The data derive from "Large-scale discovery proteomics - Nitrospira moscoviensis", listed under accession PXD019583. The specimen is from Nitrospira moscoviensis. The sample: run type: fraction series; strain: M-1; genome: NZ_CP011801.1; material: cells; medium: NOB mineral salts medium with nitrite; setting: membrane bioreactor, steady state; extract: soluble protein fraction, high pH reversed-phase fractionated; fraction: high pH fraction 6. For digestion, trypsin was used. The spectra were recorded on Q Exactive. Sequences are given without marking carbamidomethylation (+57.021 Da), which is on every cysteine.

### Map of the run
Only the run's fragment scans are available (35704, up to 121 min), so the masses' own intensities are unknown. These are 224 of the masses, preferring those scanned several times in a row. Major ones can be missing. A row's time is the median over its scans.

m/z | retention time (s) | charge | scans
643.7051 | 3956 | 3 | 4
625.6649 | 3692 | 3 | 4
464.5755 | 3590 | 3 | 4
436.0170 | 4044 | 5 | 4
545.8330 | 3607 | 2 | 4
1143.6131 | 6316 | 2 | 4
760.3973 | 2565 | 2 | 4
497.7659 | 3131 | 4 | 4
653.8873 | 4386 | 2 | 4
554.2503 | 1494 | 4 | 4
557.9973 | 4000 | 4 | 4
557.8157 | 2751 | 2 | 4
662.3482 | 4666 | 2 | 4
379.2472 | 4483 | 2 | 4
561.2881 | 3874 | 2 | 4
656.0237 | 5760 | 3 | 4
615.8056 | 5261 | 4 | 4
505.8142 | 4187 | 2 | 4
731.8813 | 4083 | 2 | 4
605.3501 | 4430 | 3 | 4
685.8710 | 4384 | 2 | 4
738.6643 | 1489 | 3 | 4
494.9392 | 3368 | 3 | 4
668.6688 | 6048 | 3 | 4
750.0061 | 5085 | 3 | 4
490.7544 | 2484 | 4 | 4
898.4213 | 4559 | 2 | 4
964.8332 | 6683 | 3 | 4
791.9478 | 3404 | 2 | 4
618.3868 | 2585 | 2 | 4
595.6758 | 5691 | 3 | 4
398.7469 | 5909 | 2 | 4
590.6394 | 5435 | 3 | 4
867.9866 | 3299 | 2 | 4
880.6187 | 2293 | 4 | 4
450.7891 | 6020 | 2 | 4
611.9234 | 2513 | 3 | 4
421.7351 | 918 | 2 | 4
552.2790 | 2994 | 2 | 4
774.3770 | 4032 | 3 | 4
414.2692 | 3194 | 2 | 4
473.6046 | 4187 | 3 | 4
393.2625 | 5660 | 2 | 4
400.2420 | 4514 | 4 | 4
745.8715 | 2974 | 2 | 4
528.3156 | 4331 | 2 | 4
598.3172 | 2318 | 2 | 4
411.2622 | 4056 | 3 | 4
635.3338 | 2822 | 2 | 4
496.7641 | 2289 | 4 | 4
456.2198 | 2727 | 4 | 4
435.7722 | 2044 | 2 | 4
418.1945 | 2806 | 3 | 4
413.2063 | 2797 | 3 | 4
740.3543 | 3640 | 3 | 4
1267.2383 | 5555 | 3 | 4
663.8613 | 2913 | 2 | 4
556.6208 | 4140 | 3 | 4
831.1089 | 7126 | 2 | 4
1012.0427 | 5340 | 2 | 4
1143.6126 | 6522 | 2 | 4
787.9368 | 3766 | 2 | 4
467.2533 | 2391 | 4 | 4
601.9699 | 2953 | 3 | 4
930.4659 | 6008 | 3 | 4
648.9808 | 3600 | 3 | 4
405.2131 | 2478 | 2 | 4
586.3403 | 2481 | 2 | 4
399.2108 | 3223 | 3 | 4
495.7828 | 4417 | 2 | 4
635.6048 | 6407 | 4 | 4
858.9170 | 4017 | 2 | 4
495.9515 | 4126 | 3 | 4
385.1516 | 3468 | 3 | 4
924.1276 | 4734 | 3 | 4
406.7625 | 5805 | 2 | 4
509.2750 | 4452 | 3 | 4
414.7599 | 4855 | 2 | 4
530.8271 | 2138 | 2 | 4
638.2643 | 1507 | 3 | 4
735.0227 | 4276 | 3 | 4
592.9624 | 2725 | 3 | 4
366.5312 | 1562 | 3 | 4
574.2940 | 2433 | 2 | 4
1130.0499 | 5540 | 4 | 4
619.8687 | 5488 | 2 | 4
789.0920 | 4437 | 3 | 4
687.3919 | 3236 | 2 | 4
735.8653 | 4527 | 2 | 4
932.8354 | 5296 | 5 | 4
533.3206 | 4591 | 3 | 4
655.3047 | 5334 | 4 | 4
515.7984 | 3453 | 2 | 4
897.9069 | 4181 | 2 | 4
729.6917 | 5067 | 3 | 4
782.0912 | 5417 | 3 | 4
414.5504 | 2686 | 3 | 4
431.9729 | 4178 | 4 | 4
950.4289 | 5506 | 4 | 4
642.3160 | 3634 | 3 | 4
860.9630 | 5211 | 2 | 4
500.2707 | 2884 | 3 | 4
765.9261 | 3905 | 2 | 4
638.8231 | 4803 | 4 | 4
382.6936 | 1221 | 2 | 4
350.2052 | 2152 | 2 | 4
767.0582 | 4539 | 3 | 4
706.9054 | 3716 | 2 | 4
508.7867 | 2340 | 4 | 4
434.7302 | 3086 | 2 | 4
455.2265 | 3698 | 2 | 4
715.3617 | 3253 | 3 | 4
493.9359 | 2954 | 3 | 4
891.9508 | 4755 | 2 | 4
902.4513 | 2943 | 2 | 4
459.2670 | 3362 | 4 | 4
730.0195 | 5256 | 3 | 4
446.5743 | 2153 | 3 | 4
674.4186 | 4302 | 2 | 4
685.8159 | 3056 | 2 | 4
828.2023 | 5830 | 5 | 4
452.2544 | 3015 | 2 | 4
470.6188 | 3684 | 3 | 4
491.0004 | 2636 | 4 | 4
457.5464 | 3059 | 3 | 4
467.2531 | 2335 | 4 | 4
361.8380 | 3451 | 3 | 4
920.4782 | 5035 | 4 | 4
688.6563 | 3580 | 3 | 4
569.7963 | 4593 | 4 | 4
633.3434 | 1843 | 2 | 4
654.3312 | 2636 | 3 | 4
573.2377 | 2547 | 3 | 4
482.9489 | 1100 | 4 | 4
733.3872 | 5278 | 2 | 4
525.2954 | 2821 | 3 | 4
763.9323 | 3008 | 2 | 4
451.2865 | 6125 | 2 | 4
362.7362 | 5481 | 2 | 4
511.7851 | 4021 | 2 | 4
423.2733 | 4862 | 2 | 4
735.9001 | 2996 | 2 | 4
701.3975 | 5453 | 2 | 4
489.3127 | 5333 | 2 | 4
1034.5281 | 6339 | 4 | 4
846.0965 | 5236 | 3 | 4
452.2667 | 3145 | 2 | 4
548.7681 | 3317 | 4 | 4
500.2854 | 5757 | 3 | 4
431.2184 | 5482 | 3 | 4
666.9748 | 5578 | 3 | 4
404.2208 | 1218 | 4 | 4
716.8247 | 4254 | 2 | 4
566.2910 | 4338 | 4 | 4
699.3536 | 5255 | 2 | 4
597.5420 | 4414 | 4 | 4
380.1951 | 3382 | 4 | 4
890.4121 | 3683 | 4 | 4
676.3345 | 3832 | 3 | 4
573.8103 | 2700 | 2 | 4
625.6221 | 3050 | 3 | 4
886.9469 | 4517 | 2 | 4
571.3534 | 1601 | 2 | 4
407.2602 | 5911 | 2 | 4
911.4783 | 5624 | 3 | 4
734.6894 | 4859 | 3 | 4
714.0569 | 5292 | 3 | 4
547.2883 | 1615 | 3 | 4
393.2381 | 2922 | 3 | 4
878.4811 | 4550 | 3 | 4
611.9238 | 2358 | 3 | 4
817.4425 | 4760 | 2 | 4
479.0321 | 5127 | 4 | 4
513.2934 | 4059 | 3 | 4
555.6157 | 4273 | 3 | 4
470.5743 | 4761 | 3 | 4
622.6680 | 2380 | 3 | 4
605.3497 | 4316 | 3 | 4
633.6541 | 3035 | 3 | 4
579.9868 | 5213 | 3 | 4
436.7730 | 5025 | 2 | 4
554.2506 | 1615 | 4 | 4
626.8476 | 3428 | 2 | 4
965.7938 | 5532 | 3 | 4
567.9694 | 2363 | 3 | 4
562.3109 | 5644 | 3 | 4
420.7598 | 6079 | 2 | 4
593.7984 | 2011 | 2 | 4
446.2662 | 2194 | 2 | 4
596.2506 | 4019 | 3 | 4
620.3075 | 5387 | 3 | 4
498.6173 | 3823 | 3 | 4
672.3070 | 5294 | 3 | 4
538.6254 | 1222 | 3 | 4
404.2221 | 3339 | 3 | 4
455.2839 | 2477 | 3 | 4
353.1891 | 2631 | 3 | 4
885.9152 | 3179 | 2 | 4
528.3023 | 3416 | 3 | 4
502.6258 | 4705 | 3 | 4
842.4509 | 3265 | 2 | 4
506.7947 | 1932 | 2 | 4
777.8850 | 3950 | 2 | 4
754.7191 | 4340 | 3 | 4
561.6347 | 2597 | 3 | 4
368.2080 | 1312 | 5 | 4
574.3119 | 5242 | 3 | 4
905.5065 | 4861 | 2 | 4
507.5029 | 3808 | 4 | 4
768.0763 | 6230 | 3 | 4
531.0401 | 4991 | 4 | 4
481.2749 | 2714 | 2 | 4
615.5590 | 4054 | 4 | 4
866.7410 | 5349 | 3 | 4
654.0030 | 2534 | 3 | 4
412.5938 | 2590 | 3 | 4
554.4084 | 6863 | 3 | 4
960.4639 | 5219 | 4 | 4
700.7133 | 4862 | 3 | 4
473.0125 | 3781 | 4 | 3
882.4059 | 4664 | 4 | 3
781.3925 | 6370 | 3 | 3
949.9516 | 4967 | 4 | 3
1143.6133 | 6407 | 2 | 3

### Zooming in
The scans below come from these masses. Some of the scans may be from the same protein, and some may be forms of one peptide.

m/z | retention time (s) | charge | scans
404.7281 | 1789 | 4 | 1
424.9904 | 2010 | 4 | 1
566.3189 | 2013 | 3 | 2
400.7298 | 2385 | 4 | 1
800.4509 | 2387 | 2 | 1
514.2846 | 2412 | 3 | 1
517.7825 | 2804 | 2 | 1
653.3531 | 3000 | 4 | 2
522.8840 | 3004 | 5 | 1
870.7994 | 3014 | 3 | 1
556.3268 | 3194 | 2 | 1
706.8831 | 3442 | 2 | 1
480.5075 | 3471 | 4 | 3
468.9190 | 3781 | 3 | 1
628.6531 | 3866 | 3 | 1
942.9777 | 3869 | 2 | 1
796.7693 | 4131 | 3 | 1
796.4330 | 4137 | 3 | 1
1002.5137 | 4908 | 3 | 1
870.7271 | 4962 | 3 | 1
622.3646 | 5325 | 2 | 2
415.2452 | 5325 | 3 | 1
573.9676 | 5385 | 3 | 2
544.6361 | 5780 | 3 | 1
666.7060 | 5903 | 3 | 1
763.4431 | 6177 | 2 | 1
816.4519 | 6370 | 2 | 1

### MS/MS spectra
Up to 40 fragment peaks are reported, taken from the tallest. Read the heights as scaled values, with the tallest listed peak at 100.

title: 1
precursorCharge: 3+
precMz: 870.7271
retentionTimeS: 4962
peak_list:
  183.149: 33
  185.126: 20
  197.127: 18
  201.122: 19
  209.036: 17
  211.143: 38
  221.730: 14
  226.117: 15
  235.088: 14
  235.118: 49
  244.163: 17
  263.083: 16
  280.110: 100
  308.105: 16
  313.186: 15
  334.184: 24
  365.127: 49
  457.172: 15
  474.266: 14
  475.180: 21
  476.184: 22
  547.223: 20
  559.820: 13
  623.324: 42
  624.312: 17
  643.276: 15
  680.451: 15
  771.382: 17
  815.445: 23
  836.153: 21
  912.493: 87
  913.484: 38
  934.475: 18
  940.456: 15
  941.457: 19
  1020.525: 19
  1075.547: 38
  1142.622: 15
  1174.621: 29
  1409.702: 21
Fragment matches: 815.445 -> y7, 912.493 -> y8, 1075.547 -> y9, 1174.621 -> y10, 308.105 -> b2, 365.127 -> b3, 280.110 -> a2, 334.184 -> internal PHV
ID: CFGFDSAAETDPHVYPPWGQTVK as its M+1 isotope
Estimated confidence: 0.90

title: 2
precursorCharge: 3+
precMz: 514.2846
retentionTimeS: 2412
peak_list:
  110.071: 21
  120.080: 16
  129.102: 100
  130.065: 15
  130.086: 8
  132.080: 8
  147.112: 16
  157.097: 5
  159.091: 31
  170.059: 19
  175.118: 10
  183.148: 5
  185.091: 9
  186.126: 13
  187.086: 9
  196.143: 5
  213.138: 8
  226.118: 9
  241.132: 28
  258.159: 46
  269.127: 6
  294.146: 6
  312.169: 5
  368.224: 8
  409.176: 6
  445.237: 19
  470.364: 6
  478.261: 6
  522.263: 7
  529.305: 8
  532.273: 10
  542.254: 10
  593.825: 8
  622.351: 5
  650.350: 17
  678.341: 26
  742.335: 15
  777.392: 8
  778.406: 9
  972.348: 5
Fragment matches: 147.112 -> y1, 445.237 -> y4, 532.273 -> y5, 778.406 -> y7, 650.350 -> b6, 129.102 -> y1-H2O, 130.086 -> y1-NH3, 110.071 -> immonium H, 120.080 -> immonium F
ID: LKVGDHLVFSPSNK
Estimated confidence: 0.90

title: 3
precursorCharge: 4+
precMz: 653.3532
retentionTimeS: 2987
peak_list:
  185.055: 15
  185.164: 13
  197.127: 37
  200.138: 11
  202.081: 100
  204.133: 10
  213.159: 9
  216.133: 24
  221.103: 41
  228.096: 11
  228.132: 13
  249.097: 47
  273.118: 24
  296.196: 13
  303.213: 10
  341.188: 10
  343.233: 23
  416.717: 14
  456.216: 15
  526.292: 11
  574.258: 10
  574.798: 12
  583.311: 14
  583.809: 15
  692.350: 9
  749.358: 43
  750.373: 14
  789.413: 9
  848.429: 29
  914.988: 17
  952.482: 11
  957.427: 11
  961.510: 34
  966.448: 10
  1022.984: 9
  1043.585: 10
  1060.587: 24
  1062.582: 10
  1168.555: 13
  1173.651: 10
Fragment matches: 204.133 -> y2, 341.188 -> y3, 456.216 -> y4, 692.350 -> y6, 749.358 -> y7, 848.429 -> y8, 961.510 -> y9, 1060.587 -> y10, 1173.651 -> y11, 202.081 -> b2, 273.118 -> b3, 1062.582 -> y20-H2O 2+, 185.055 -> b2-NH3, 185.164 -> internal IV-CO, 197.127 -> internal PV, 200.138 -> internal NL-CO, 213.159 -> internal IV, 216.133 -> internal SK, 228.132 -> internal NL, 296.196 -> internal PVV
ID: SNAPVVSKPSENLNIVIVGHVDHGK
Estimated confidence: 0.90

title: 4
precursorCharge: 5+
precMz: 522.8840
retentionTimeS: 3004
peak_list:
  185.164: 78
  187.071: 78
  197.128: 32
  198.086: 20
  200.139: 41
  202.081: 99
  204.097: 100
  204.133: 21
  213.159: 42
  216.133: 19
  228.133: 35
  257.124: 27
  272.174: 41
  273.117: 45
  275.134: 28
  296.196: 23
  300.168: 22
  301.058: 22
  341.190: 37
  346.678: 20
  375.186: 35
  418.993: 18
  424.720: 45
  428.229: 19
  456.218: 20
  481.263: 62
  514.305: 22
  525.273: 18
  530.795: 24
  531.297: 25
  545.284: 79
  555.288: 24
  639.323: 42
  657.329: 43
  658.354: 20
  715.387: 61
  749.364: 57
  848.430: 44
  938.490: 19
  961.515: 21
The same neutral mass as scan 3, at another charge and at about the same time. Recurring here: that scan's b2, b3, y2, y3, y4, y7, y8 and y9.
Fragment matches: 204.133 -> y2, 341.190 -> y3, 456.218 -> y4, 555.288 -> y5, 346.678 -> y6 2+, 749.364 -> y7, 375.186 -> y7 2+, 848.430 -> y8, 424.720 -> y8 2+, 961.515 -> y9, 481.263 -> y9 2+, 530.795 -> y10 2+, 202.081 -> b2, 273.117 -> b3, 296.196 -> internal PVV, 531.297 -> y10 2+ isotope
ID: SNAPVVSKPSENLNIVIVGHVDHGK
Estimated confidence: 0.90

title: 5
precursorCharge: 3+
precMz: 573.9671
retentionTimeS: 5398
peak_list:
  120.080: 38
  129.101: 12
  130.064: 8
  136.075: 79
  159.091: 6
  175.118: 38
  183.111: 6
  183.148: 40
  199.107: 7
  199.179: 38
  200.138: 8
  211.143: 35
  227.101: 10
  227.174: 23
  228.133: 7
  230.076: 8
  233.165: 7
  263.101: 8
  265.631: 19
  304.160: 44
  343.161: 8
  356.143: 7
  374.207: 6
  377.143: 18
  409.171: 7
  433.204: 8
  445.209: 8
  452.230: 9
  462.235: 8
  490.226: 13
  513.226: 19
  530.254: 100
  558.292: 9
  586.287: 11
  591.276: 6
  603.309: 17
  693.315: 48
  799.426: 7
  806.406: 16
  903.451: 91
Fragment matches: 175.118 -> y1, 304.160 -> y2, 433.204 -> y3, 530.254 -> y4, 265.631 -> y4 2+, 693.315 -> y5, 806.406 -> y6, 903.451 -> y7, 452.230 -> y7 2+, 227.174 -> b2, 603.309 -> b5, 513.226 -> y4-NH3, 586.287 -> b5-NH3, 799.426 -> b7-H2O, 199.179 -> a2, 183.148 -> internal PL-CO, 199.107 -> internal TP, 200.138 -> internal NL-CO, 211.143 -> internal PL, 227.101 -> internal PE, 228.133 -> internal NL, 230.076 -> internal DN, 263.101 -> internal FD, 343.161 -> internal DNL, 356.143 -> internal PEE, 374.207 -> internal PLY, 377.143 -> internal FDN, 490.226 -> internal LFDN, 120.080 -> immonium F, 136.075 -> immonium Y
ID: ILFDNLTPLYPEER
Estimated confidence: 0.99

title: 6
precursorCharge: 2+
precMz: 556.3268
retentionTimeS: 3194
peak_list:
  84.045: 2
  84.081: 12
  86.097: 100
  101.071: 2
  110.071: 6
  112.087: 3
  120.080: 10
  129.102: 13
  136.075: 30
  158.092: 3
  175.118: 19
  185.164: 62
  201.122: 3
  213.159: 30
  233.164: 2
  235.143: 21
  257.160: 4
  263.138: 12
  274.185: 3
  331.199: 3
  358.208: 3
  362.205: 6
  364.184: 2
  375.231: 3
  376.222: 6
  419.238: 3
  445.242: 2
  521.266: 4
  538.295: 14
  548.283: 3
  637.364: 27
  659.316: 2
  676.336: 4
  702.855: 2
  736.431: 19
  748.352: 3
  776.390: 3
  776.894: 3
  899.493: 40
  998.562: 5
Fragment matches: 175.118 -> y1, 274.185 -> y2, 375.231 -> y3, 538.295 -> y4, 637.364 -> y5, 736.431 -> y6, 899.493 -> y7, 998.562 -> y8, 213.159 -> b2, 376.222 -> b3, 158.092 -> y1-NH3, 257.160 -> y2-NH3, 521.266 -> y4-NH3, 358.208 -> b3-H2O, 185.164 -> a2, 201.122 -> internal TV, 235.143 -> internal VY-CO, 263.138 -> internal VY, 362.205 -> internal VYV, 364.184 -> internal VYT, 86.097 -> immonium L/I, 112.087 -> immonium R-NH3, 136.075 -> immonium Y
ID: IVYVVYTVR
Estimated confidence: 0.99

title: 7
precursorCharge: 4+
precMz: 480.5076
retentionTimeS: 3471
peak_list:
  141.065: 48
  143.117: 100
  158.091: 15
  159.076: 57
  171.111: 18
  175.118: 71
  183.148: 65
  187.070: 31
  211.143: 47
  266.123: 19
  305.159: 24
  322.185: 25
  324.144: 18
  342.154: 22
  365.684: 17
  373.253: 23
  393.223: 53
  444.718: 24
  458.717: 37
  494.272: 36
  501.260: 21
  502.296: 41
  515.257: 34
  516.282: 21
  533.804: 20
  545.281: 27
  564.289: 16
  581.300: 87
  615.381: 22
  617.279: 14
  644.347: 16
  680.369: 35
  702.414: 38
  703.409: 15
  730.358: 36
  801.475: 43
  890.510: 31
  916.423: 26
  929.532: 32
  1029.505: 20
Fragment matches: 175.118 -> y1, 322.185 -> y2, 393.223 -> y3, 494.272 -> y4, 581.300 -> y5, 680.369 -> y6, 890.510 -> y8, 502.296 -> y9 2+, 187.070 -> b2, 916.423 -> b9, 458.717 -> b9 2+, 1029.505 -> b10, 515.257 -> b10 2+, 158.091 -> y1-NH3, 305.159 -> y2-NH3, 159.076 -> a2, 183.148 -> internal LP-CO, 211.143 -> internal LP
ID: GEIAAHAEHLPLVSTAFR
Estimated confidence: 0.99
Likely co-fragmented peptide: GLGFHQVSLEVVR/3 at m/z 480.93, with 171.111 -> b2, 373.253 -> y3, 615.381 -> y5, 702.414 -> y6, 801.475 -> y7, 929.532 -> y8

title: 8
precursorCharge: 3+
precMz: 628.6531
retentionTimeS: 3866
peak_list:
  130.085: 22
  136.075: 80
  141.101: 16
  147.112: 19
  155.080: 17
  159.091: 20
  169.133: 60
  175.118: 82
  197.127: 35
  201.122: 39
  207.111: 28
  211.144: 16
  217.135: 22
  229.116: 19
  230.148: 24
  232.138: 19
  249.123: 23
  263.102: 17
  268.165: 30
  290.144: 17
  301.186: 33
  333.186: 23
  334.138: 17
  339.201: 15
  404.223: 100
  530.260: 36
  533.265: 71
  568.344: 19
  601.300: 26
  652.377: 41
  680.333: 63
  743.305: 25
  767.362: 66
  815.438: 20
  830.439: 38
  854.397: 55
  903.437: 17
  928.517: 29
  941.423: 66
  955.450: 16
Fragment matches: 175.118 -> y1, 232.138 -> y2, 333.186 -> y3, 404.223 -> y4, 533.265 -> y5, 680.333 -> y6, 767.362 -> y7, 854.397 -> y8, 941.423 -> y9, 230.148 -> b2, 301.186 -> b3, 568.344 -> b6, 830.439 -> b8, 169.133 -> internal PV-CO, 197.127 -> internal PV, 201.122 -> internal LS, 229.116 -> internal DL, 263.102 -> internal FD, 268.165 -> internal APV, 334.138 -> internal AFD, 339.201 -> internal APVA, 530.260 -> internal PVAFD
ID: TKAPVAFDLSSSFEATGR
Estimated confidence: 0.99

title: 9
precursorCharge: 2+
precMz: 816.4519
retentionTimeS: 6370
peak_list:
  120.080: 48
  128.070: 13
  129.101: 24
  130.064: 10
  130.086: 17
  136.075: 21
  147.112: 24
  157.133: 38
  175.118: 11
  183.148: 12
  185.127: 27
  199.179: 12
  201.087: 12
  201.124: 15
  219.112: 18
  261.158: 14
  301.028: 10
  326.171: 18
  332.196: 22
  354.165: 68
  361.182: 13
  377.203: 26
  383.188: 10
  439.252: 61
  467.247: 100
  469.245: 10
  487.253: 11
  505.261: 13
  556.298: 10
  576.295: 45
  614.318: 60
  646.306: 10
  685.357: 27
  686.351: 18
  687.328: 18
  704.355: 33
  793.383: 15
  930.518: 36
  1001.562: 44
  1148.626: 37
Fragment matches: 147.112 -> y1, 377.203 -> y3, 505.261 -> y4, 576.295 -> y5, 704.355 -> y6, 930.518 -> y8, 1001.562 -> y9, 1148.626 -> y10, 129.101 -> y1-H2O, 130.086 -> y1-NH3, 487.253 -> y4-H2O, 686.351 -> y6-H2O, 687.328 -> y6-NH3, 354.165 -> b3-NH3, 467.247 -> b4-NH3, 614.318 -> b5-NH3, 685.357 -> b6-NH3, 157.133 -> internal AI-CO, 185.127 -> internal AI, 219.112 -> internal FA, 261.158 -> internal IF, 332.196 -> internal IFA, 120.080 -> immonium F
ID: QELIFAILQAQTEK
Estimated confidence: 0.99

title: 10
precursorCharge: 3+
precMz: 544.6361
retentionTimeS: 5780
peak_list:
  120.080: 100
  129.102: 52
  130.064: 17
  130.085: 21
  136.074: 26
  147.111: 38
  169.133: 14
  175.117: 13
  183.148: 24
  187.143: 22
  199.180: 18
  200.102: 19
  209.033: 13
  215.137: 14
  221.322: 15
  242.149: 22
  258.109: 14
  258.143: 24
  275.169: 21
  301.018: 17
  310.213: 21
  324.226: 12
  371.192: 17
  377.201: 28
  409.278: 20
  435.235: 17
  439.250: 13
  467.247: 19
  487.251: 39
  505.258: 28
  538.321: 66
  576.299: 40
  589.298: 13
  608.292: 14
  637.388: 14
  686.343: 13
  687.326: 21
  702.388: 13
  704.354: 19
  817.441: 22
Same neutral mass as scan 9, at another charge, but 10 min earlier. The peaks in common include scan 9's y1, y3, y4, y5 and y6.
Fragment matches: 147.111 -> y1, 377.201 -> y3, 505.258 -> y4, 576.299 -> y5, 704.354 -> y6, 817.441 -> y7, 258.109 -> b2, 371.192 -> b3, 702.388 -> b6, 129.102 -> y1-H2O, 130.085 -> y1-NH3, 258.143 -> y2-H2O, 487.251 -> y4-H2O, 686.343 -> y6-H2O, 687.326 -> y6-NH3, 467.247 -> b4-NH3, 200.102 -> internal QA, 242.149 -> internal LQ, 120.080 -> immonium F
ID: QELIFAILQAQTEK
Estimated confidence: 0.99

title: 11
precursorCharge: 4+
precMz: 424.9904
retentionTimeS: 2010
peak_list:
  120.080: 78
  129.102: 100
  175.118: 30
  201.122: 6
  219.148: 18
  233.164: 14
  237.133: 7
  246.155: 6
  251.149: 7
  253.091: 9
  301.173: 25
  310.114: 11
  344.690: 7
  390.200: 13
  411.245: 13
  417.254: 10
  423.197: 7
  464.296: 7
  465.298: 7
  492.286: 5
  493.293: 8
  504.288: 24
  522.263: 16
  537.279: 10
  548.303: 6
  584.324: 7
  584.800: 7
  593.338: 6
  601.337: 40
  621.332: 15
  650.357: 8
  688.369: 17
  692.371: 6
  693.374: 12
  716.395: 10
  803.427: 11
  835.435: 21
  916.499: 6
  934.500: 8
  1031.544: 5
Relative to scan 2, the neutral mass is about 156.10 Da heavier. The peaks in common include that scan's b6. Shifted by that mass: scan 2's y4 to 601.337 (y5 here), y5 to 688.369 (y6 here), y7 to 934.500 (y8 here).
Fragment matches: 175.118 -> y1, 417.254 -> y3, 504.288 -> y4, 601.337 -> y5, 301.173 -> y5 2+, 688.369 -> y6, 344.690 -> y6 2+, 835.435 -> y7, 934.500 -> y8, 650.357 -> b6, 916.499 -> y8-H2O, 251.149 -> internal HL, 253.091 -> internal DH, 310.114 -> internal GDH, 423.197 -> internal GDHL, 120.080 -> immonium F
ID: LKVGDHLVFSPSNKR
Estimated confidence: 0.99

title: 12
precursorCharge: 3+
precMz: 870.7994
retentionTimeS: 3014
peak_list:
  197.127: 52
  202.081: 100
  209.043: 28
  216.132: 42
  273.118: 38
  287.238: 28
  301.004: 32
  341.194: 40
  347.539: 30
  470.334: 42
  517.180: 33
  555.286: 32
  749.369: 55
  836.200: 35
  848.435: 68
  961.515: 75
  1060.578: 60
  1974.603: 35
The same neutral mass as scan 4, at another charge and at about the same time. Shared peaks include scan 4's b2, b3, y3, y5, y7, y8 and y9.
Fragment matches: 341.194 -> y3, 555.286 -> y5, 749.369 -> y7, 848.435 -> y8, 961.515 -> y9, 1060.578 -> y10, 202.081 -> b2, 273.118 -> b3, 197.127 -> internal PV, 216.132 -> internal SK
ID: SNAPVVSKPSENLNIVIVGHVDHGK
Estimated confidence: 0.90

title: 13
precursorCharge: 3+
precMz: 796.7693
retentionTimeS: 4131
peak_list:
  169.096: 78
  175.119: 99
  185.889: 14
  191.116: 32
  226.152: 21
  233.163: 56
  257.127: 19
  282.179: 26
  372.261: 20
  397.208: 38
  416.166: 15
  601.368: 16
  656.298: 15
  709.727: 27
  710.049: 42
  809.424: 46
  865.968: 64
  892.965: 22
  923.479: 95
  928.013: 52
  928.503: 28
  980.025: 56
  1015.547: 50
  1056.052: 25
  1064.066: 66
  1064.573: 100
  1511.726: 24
Fragment matches: 175.119 -> y1, 809.424 -> y14 2+, 865.968 -> y15 2+, 923.479 -> y16 2+, 980.025 -> y17 2+, 1015.547 -> y18 2+, 1064.066 -> y19 2+, 233.163 -> a2, 169.096 -> internal PA, 282.179 -> internal PAI, 397.208 -> internal PAID, 1064.573 -> y19 2+ isotope
ID: IFPAIDISQSGTRKEELLVDR as its M+1 isotope
Estimated confidence: 0.90

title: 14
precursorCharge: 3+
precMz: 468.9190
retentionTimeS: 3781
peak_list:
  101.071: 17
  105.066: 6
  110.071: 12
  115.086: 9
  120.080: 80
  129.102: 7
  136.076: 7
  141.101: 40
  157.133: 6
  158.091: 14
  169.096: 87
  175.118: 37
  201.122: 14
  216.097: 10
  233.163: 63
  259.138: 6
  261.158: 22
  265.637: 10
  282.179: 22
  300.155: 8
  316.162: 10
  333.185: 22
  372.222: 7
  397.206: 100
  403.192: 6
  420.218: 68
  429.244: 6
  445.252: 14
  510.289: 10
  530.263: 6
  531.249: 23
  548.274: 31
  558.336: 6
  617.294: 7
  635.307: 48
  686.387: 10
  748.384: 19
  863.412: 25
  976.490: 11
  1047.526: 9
Fragment matches: 175.118 -> y1, 333.185 -> y3, 420.218 -> y4, 548.274 -> y5, 635.307 -> y6, 748.384 -> y7, 863.412 -> y8, 976.490 -> y9, 1047.526 -> y10, 261.158 -> b2, 429.244 -> b4, 158.091 -> y1-NH3, 259.138 -> y2-NH3, 316.162 -> y3-NH3, 403.192 -> y4-NH3, 530.263 -> y5-H2O, 531.249 -> y5-NH3, 265.637 -> y5-H2O 2+, 617.294 -> y6-H2O, 233.163 -> a2, 141.101 -> internal PA-CO, 169.096 -> internal PA, 201.122 -> internal IS, 216.097 -> internal SQ, 282.179 -> internal PAI, 300.155 -> internal AID, 397.206 -> internal PAID, 510.289 -> internal PAIDI, 101.071 -> immonium Q, 120.080 -> immonium F
ID: IFPAIDISQSGTR
Estimated confidence: 0.99

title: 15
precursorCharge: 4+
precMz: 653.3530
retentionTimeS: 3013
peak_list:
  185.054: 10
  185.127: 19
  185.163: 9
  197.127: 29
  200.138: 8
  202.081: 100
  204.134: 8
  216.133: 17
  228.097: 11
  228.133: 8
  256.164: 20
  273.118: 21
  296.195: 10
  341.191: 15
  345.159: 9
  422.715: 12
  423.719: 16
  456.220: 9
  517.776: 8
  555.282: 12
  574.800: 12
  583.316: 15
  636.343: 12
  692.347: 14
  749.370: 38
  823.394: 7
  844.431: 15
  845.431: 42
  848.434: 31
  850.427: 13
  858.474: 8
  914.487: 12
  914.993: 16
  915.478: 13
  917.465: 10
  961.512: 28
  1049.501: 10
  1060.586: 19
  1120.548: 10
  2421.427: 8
Same neutral mass as scan 4, at another charge and at about the same time. Shared peaks include scan 4's b3, y2, y3, y4, y5, y7, y8 and y9.
Fragment matches: 204.134 -> y2, 341.191 -> y3, 456.220 -> y4, 555.282 -> y5, 692.347 -> y6, 749.370 -> y7, 848.434 -> y8, 961.512 -> y9, 1060.586 -> y10, 914.487 -> y17 2+, 202.081 -> b2, 273.118 -> b3, 185.054 -> b2-NH3, 197.127 -> internal PV, 200.138 -> internal NL-CO, 216.133 -> internal SK, 228.133 -> internal NL, 296.195 -> internal PVV, 914.993 -> y17 2+ isotope
ID: SNAPVVSKPSENLNIVIVGHVDHGK
Estimated confidence: 0.99

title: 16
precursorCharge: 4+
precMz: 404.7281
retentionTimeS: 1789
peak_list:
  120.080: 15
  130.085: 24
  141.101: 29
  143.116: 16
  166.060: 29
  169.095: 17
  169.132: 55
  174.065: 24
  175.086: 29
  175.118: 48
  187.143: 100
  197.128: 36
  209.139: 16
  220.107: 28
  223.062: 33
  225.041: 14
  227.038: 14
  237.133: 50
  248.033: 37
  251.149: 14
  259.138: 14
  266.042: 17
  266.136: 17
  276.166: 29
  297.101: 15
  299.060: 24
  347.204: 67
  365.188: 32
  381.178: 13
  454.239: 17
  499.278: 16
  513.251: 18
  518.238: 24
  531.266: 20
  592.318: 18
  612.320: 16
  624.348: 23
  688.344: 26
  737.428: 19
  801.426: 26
Fragment matches: 381.178 -> y3, 518.238 -> y4, 688.344 -> y6, 801.426 -> y7, 499.278 -> y9 2+, 130.085 -> y1-NH3, 454.239 -> y4-CH4SO, 624.348 -> y6-CH4SO, 737.428 -> y7-CH4SO, 197.128 -> b2-H2O, 187.143 -> a2
ID: TLVHPAPVIAVHM[Oxidation]SK
Estimated confidence: 0.90

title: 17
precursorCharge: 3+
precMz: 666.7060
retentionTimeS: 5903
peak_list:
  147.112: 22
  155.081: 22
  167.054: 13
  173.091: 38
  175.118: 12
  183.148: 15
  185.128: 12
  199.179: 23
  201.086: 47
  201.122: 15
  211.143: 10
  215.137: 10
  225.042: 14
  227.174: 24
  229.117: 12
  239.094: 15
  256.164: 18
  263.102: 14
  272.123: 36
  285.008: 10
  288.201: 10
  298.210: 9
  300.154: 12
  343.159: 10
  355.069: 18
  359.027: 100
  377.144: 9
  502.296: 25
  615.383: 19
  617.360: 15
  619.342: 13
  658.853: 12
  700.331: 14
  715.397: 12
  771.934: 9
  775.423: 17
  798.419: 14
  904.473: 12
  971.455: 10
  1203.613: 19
Fragment matches: 147.112 -> y1, 619.342 -> y5, 775.423 -> y7, 904.473 -> y8, 1203.613 -> y11, 658.853 -> y12 2+, 715.397 -> y13 2+, 771.934 -> y14 2+, 201.086 -> b2, 272.123 -> b3, 343.159 -> b4, 173.091 -> a2, 256.164 -> internal AAL, 298.210 -> internal ALL, 300.154 -> internal IDA
ID: AEAALLLIDALEGVKEQSK
Estimated confidence: 0.99

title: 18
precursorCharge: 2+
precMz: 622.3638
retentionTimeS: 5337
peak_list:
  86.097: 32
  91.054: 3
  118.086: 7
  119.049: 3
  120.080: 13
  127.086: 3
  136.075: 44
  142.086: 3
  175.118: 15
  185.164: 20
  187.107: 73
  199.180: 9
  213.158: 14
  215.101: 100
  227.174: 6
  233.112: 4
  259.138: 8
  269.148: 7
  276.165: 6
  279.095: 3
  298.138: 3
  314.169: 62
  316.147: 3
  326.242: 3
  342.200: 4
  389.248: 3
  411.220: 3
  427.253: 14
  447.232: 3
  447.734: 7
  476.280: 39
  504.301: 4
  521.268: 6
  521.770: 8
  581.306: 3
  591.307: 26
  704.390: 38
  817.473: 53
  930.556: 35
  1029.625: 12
Fragment matches: 175.118 -> y1, 276.165 -> y2, 389.248 -> y3, 476.280 -> y4, 591.307 -> y5, 704.390 -> y6, 817.473 -> y7, 930.556 -> y8, 1029.625 -> y9, 215.101 -> b2, 314.169 -> b3, 427.253 -> b4, 259.138 -> y2-NH3, 187.107 -> a2, 185.164 -> internal VI-CO, 199.180 -> internal IL-CO, 213.158 -> internal VI, 227.174 -> internal IL, 298.138 -> internal LDS-H2O, 316.147 -> internal LDS, 326.242 -> internal VIL, 342.200 -> internal LLD, 86.097 -> immonium L/I
ID: DVVILLDSITR
Estimated confidence: 0.99

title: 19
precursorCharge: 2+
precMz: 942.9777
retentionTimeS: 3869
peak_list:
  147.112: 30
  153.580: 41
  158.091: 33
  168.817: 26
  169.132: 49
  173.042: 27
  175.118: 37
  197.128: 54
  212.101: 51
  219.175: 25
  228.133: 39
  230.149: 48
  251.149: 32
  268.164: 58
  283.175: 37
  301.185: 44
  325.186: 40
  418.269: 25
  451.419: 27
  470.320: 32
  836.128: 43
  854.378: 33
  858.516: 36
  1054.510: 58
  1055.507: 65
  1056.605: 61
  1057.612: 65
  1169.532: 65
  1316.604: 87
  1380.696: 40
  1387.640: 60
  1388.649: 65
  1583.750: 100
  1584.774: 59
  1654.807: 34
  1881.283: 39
Fragment matches: 175.118 -> y1, 1054.510 -> y10, 1169.532 -> y11, 1316.604 -> y12, 1387.640 -> y13, 1583.750 -> y15, 1654.807 -> y16, 230.149 -> b2, 301.185 -> b3, 158.091 -> y1-NH3, 283.175 -> b3-H2O, 268.164 -> internal APV, 1055.507 -> y10 isotope, 1388.649 -> y13 isotope
ID: TKAPVAFDLSSSFEATGR as its M+1 isotope
Estimated confidence: 0.90

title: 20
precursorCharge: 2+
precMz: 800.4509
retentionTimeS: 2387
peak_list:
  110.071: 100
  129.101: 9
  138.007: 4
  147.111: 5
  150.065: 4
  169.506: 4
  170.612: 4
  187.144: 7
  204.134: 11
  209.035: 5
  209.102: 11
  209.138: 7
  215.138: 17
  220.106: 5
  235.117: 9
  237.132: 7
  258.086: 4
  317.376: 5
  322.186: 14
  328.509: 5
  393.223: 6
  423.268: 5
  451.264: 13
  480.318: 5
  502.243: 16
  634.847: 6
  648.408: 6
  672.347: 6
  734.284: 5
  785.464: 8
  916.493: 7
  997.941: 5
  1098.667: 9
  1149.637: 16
Fragment matches: 147.111 -> y1, 502.243 -> y4, 672.347 -> y6, 393.223 -> y7 2+, 1149.637 -> y11, 215.138 -> b2, 451.264 -> b4, 1098.667 -> b11, 129.101 -> y1-H2O, 634.847 -> y12-H2O 2+, 187.144 -> a2, 423.268 -> a4, 209.138 -> internal VH-CO, 235.117 -> internal HP, 237.132 -> internal VH, 480.318 -> internal PVIAV, 110.071 -> immonium H
ID: TLVHPAPVIAVHMSK
Estimated confidence: 0.90

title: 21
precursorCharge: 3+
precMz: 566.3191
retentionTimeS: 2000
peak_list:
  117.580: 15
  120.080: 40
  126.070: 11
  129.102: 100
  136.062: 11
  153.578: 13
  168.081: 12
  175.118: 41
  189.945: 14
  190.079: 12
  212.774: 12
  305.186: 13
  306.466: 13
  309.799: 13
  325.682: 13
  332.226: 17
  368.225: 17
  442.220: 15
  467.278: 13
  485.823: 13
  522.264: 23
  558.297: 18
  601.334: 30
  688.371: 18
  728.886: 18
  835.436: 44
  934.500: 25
Same neutral mass as scan 11, in a different charge state and at about the same time. The peaks in common include that scan's y1, y5, y6, y7 and y8.
Fragment matches: 175.118 -> y1, 601.334 -> y5, 688.371 -> y6, 835.436 -> y7, 934.500 -> y8, 325.682 -> b6 2+, 120.080 -> immonium F
ID: LKVGDHLVFSPSNKR
Estimated confidence: 0.90

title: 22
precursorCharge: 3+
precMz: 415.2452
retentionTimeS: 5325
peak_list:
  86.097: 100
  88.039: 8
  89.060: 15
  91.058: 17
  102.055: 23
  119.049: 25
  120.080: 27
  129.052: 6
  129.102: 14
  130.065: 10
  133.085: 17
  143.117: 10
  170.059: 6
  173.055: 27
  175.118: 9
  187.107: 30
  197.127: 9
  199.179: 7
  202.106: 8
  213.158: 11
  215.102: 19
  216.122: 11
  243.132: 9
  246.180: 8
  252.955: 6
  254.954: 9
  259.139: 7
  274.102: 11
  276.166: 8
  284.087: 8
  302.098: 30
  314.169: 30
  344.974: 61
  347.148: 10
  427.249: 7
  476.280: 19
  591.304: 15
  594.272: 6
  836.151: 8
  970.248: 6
The same neutral mass as scan 18, in a different charge state and at about the same time. Shared peaks include that scan's b2, b3, b4, y1, y2, y4 and y5.
Fragment matches: 175.118 -> y1, 276.166 -> y2, 476.280 -> y4, 591.304 -> y5, 215.102 -> b2, 314.169 -> b3, 427.249 -> b4, 259.139 -> y2-NH3, 88.039 -> a1, 187.107 -> a2, 86.097 -> immonium L/I
ID: DVVILLDSITR
Estimated confidence: 0.99

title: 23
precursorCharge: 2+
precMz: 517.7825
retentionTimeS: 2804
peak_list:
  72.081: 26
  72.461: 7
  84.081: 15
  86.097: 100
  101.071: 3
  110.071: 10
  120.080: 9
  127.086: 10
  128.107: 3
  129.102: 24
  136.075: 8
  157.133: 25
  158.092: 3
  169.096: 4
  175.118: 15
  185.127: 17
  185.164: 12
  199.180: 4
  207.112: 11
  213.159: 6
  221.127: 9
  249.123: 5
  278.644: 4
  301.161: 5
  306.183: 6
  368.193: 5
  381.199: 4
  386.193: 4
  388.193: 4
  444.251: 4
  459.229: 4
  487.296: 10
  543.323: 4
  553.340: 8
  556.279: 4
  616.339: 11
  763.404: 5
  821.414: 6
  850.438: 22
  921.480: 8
Fragment matches: 175.118 -> y1, 487.296 -> y4, 616.339 -> y5, 763.404 -> y6, 850.438 -> y7, 921.480 -> y8, 185.127 -> b2, 158.092 -> y1-NH3, 157.133 -> a2, 86.097 -> immonium L/I, 101.071 -> immonium Q, 120.080 -> immonium F
ID: LASFEQALR
Estimated confidence: 0.99

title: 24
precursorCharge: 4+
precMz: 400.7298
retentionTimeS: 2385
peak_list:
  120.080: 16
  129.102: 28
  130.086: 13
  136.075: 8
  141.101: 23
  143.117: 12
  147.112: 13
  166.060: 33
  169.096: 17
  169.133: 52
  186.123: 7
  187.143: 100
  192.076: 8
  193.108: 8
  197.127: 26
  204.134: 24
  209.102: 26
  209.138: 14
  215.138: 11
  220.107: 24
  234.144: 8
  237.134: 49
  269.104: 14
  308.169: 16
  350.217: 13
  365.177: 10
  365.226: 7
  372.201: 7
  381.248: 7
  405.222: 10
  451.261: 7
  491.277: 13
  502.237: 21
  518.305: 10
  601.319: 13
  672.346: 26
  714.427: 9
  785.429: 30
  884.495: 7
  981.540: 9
Same neutral mass as scan 20, in a different charge state and at about the same time. The peaks in common include scan 20's b2, b4, y1, y4 and y6.
Fragment matches: 147.112 -> y1, 234.144 -> y2, 365.177 -> y3, 502.237 -> y4, 672.346 -> y6, 785.429 -> y7, 884.495 -> y8, 981.540 -> y9, 491.277 -> y9 2+, 215.138 -> b2, 451.261 -> b4, 129.102 -> y1-H2O, 130.086 -> y1-NH3, 197.127 -> b2-H2O, 187.143 -> a2, 308.169 -> internal AVH, 350.217 -> internal LVH, 381.248 -> internal APVI, 405.222 -> internal VHPA
ID: TLVHPAPVIAVHMSK
Estimated confidence: 0.99

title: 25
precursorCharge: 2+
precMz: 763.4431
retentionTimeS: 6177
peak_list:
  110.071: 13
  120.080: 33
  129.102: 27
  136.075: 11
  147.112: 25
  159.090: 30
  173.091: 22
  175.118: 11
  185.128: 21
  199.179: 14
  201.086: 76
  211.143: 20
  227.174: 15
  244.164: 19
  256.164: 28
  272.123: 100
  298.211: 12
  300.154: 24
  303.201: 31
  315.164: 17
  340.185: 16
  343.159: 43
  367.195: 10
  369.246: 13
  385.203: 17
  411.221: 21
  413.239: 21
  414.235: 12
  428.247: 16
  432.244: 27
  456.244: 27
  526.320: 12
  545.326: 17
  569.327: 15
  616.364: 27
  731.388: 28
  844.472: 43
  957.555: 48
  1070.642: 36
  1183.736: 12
Against scan 17, the neutral mass is about 472.22 Da lighter. Recurring here: scan 17's b2, b3, b4 and y1. Moved by the same mass: that scan's y7 to 303.201 (y3 here), y8 to 432.244 (y4 here), y11 to 731.388 (y7 here).
Fragment matches: 147.112 -> y1, 303.201 -> y3, 432.244 -> y4, 545.326 -> y5, 616.364 -> y6, 731.388 -> y7, 844.472 -> y8, 957.555 -> y9, 1070.642 -> y10, 201.086 -> b2, 272.123 -> b3, 343.159 -> b4, 456.244 -> b5, 569.327 -> b6, 129.102 -> y1-H2O, 414.235 -> y4-H2O, 173.091 -> a2, 315.164 -> a4, 428.247 -> a5, 185.128 -> internal AL, 199.179 -> internal LL-CO, 227.174 -> internal LL, 256.164 -> internal AAL, 298.211 -> internal ALL, 300.154 -> internal IDA, 369.246 -> internal AALL, 413.239 -> internal LIDA
ID: AEAALLLIDALEGVK
Estimated confidence: 0.99

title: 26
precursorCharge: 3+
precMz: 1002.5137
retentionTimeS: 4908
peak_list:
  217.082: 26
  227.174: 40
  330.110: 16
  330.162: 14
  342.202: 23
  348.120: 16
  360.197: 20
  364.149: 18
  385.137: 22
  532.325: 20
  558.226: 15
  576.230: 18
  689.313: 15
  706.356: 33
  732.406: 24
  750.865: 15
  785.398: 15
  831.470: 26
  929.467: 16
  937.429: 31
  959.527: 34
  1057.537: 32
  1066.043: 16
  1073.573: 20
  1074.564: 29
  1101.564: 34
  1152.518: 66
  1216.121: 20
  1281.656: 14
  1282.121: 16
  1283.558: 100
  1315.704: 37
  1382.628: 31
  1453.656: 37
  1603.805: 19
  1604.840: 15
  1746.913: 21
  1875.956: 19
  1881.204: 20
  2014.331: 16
Fragment matches: 532.325 -> y4, 732.406 -> y6, 831.470 -> y7, 959.527 -> y8, 1073.573 -> y9, 1315.704 -> y11, 1746.913 -> y16, 1066.043 -> y19 2+, 1101.564 -> y20 2+, 227.174 -> b2, 342.202 -> b3, 689.313 -> b6, 929.467 -> y17-NH3 2+, 1057.537 -> y19-NH3 2+, 330.110 -> internal DTM-H2O, 330.162 -> internal IDT, 348.120 -> internal DTM
ID: IIDTMDLAQQQGSSTVNKNQVAELMLR as its M+2 isotope
Estimated confidence: 0.90

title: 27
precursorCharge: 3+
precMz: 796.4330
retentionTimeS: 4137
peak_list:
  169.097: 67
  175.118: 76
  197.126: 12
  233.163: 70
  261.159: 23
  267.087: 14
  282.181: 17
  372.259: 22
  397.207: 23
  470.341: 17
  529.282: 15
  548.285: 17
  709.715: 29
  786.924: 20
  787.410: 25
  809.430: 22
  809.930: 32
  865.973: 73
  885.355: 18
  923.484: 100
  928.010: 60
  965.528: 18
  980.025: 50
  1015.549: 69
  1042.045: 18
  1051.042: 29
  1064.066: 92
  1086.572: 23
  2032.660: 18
Fragment matches: 175.118 -> y1, 809.430 -> y14 2+, 865.973 -> y15 2+, 923.484 -> y16 2+, 980.025 -> y17 2+, 1015.549 -> y18 2+, 1064.066 -> y19 2+, 709.715 -> y19 3+, 261.159 -> b2, 233.163 -> a2, 169.097 -> internal PA, 282.181 -> internal PAI, 397.207 -> internal PAID, 809.930 -> y14 2+ isotope
ID: IFPAIDISQSGTRKEELLVDR
Estimated confidence: 0.90

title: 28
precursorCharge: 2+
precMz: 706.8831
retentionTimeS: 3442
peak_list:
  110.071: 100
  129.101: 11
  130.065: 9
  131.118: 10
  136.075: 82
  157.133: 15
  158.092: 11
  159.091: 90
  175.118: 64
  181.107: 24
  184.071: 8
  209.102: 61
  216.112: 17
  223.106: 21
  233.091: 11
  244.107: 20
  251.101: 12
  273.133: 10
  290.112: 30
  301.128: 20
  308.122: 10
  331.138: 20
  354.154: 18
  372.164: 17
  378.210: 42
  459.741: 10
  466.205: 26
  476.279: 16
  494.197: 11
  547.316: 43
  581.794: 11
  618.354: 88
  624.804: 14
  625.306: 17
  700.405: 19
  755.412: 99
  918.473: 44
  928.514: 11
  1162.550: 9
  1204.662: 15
Fragment matches: 175.118 -> y1, 700.405 -> y6, 928.514 -> y8, 1204.662 -> y10, 209.102 -> b2, 372.164 -> b3, 158.092 -> y1-NH3, 354.154 -> b3-H2O, 181.107 -> a2, 110.071 -> immonium H, 136.075 -> immonium Y
ID: HAYLLDGQNLLR
Estimated confidence: 0.90

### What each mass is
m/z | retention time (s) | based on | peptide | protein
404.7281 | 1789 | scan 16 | TLVHPAPVIAVHM[Oxidation]SK | cysNC
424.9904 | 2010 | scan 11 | LKVGDHLVFSPSNKR | cysNC
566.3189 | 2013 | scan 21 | LKVGDHLVFSPSNKR | cysNC
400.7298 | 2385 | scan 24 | TLVHPAPVIAVHMSK | cysNC
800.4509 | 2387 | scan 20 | TLVHPAPVIAVHMSK | cysNC
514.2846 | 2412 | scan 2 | LKVGDHLVFSPSNK | cysNC
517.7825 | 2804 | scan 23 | LASFEQALR | pdaD
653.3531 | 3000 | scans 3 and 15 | SNAPVVSKPSENLNIVIVGHVDHGK | cysNC
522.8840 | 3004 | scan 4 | SNAPVVSKPSENLNIVIVGHVDHGK | cysNC
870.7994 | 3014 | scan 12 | SNAPVVSKPSENLNIVIVGHVDHGK | cysNC
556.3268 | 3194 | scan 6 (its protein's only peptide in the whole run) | IVYVVYTVR | BrnT family toxin (A0A0K2G8R8) (rests on one peptide)
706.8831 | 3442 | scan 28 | HAYLLDGQNLLR | cysNC
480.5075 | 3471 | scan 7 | GEIAAHAEHLPLVSTAFR | cysNC
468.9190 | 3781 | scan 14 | IFPAIDISQSGTR | rho
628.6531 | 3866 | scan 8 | TKAPVAFDLSSSFEATGR | cysNC
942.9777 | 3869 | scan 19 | TKAPVAFDLSSSFEATGR as its M+1 isotope | cysNC
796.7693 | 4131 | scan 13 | IFPAIDISQSGTRKEELLVDR as its M+1 isotope | rho
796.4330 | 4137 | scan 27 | IFPAIDISQSGTRKEELLVDR | rho
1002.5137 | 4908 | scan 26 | IIDTMDLAQQQGSSTVNKNQVAELMLR as its M+2 isotope | cysNC
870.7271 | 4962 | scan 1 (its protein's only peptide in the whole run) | CFGFDSAAETDPHVYPPWGQTVK as its M+1 isotope | Polysaccharide lyase-like protein (A0A0K2GFX5) (rests on one peptide)
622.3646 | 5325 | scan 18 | DVVILLDSITR | rho
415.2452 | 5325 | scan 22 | DVVILLDSITR | rho
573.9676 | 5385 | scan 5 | ILFDNLTPLYPEER | rho
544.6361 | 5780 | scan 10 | QELIFAILQAQTEK | rho
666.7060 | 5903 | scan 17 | AEAALLLIDALEGVKEQSK | cysNC
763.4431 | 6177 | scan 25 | AEAALLLIDALEGVK | cysNC
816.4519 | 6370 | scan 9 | QELIFAILQAQTEK | rho

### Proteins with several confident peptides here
- Scans 2, 3, 4, 7, 8, 11, 12, 15, 16, 17, 19, 20, 21, 24, 25, 26 and 28: 10 peptides of sulfate adenylyltransferase (cysNC, A0A0K2G723). These scans cover residues 2-26, 114-132, 253-267, 304-321, 357-401, 486-497 and 552-566 of its 616 residues.
- Scans 5, 9, 10, 13, 14, 18, 22 and 27: 5 peptides of Transcription termination factor Rho (rho, A0A0K2G8R5). These scans cover residues 40-53, 139-152, 264-274 and 359-379 of its 423 residues.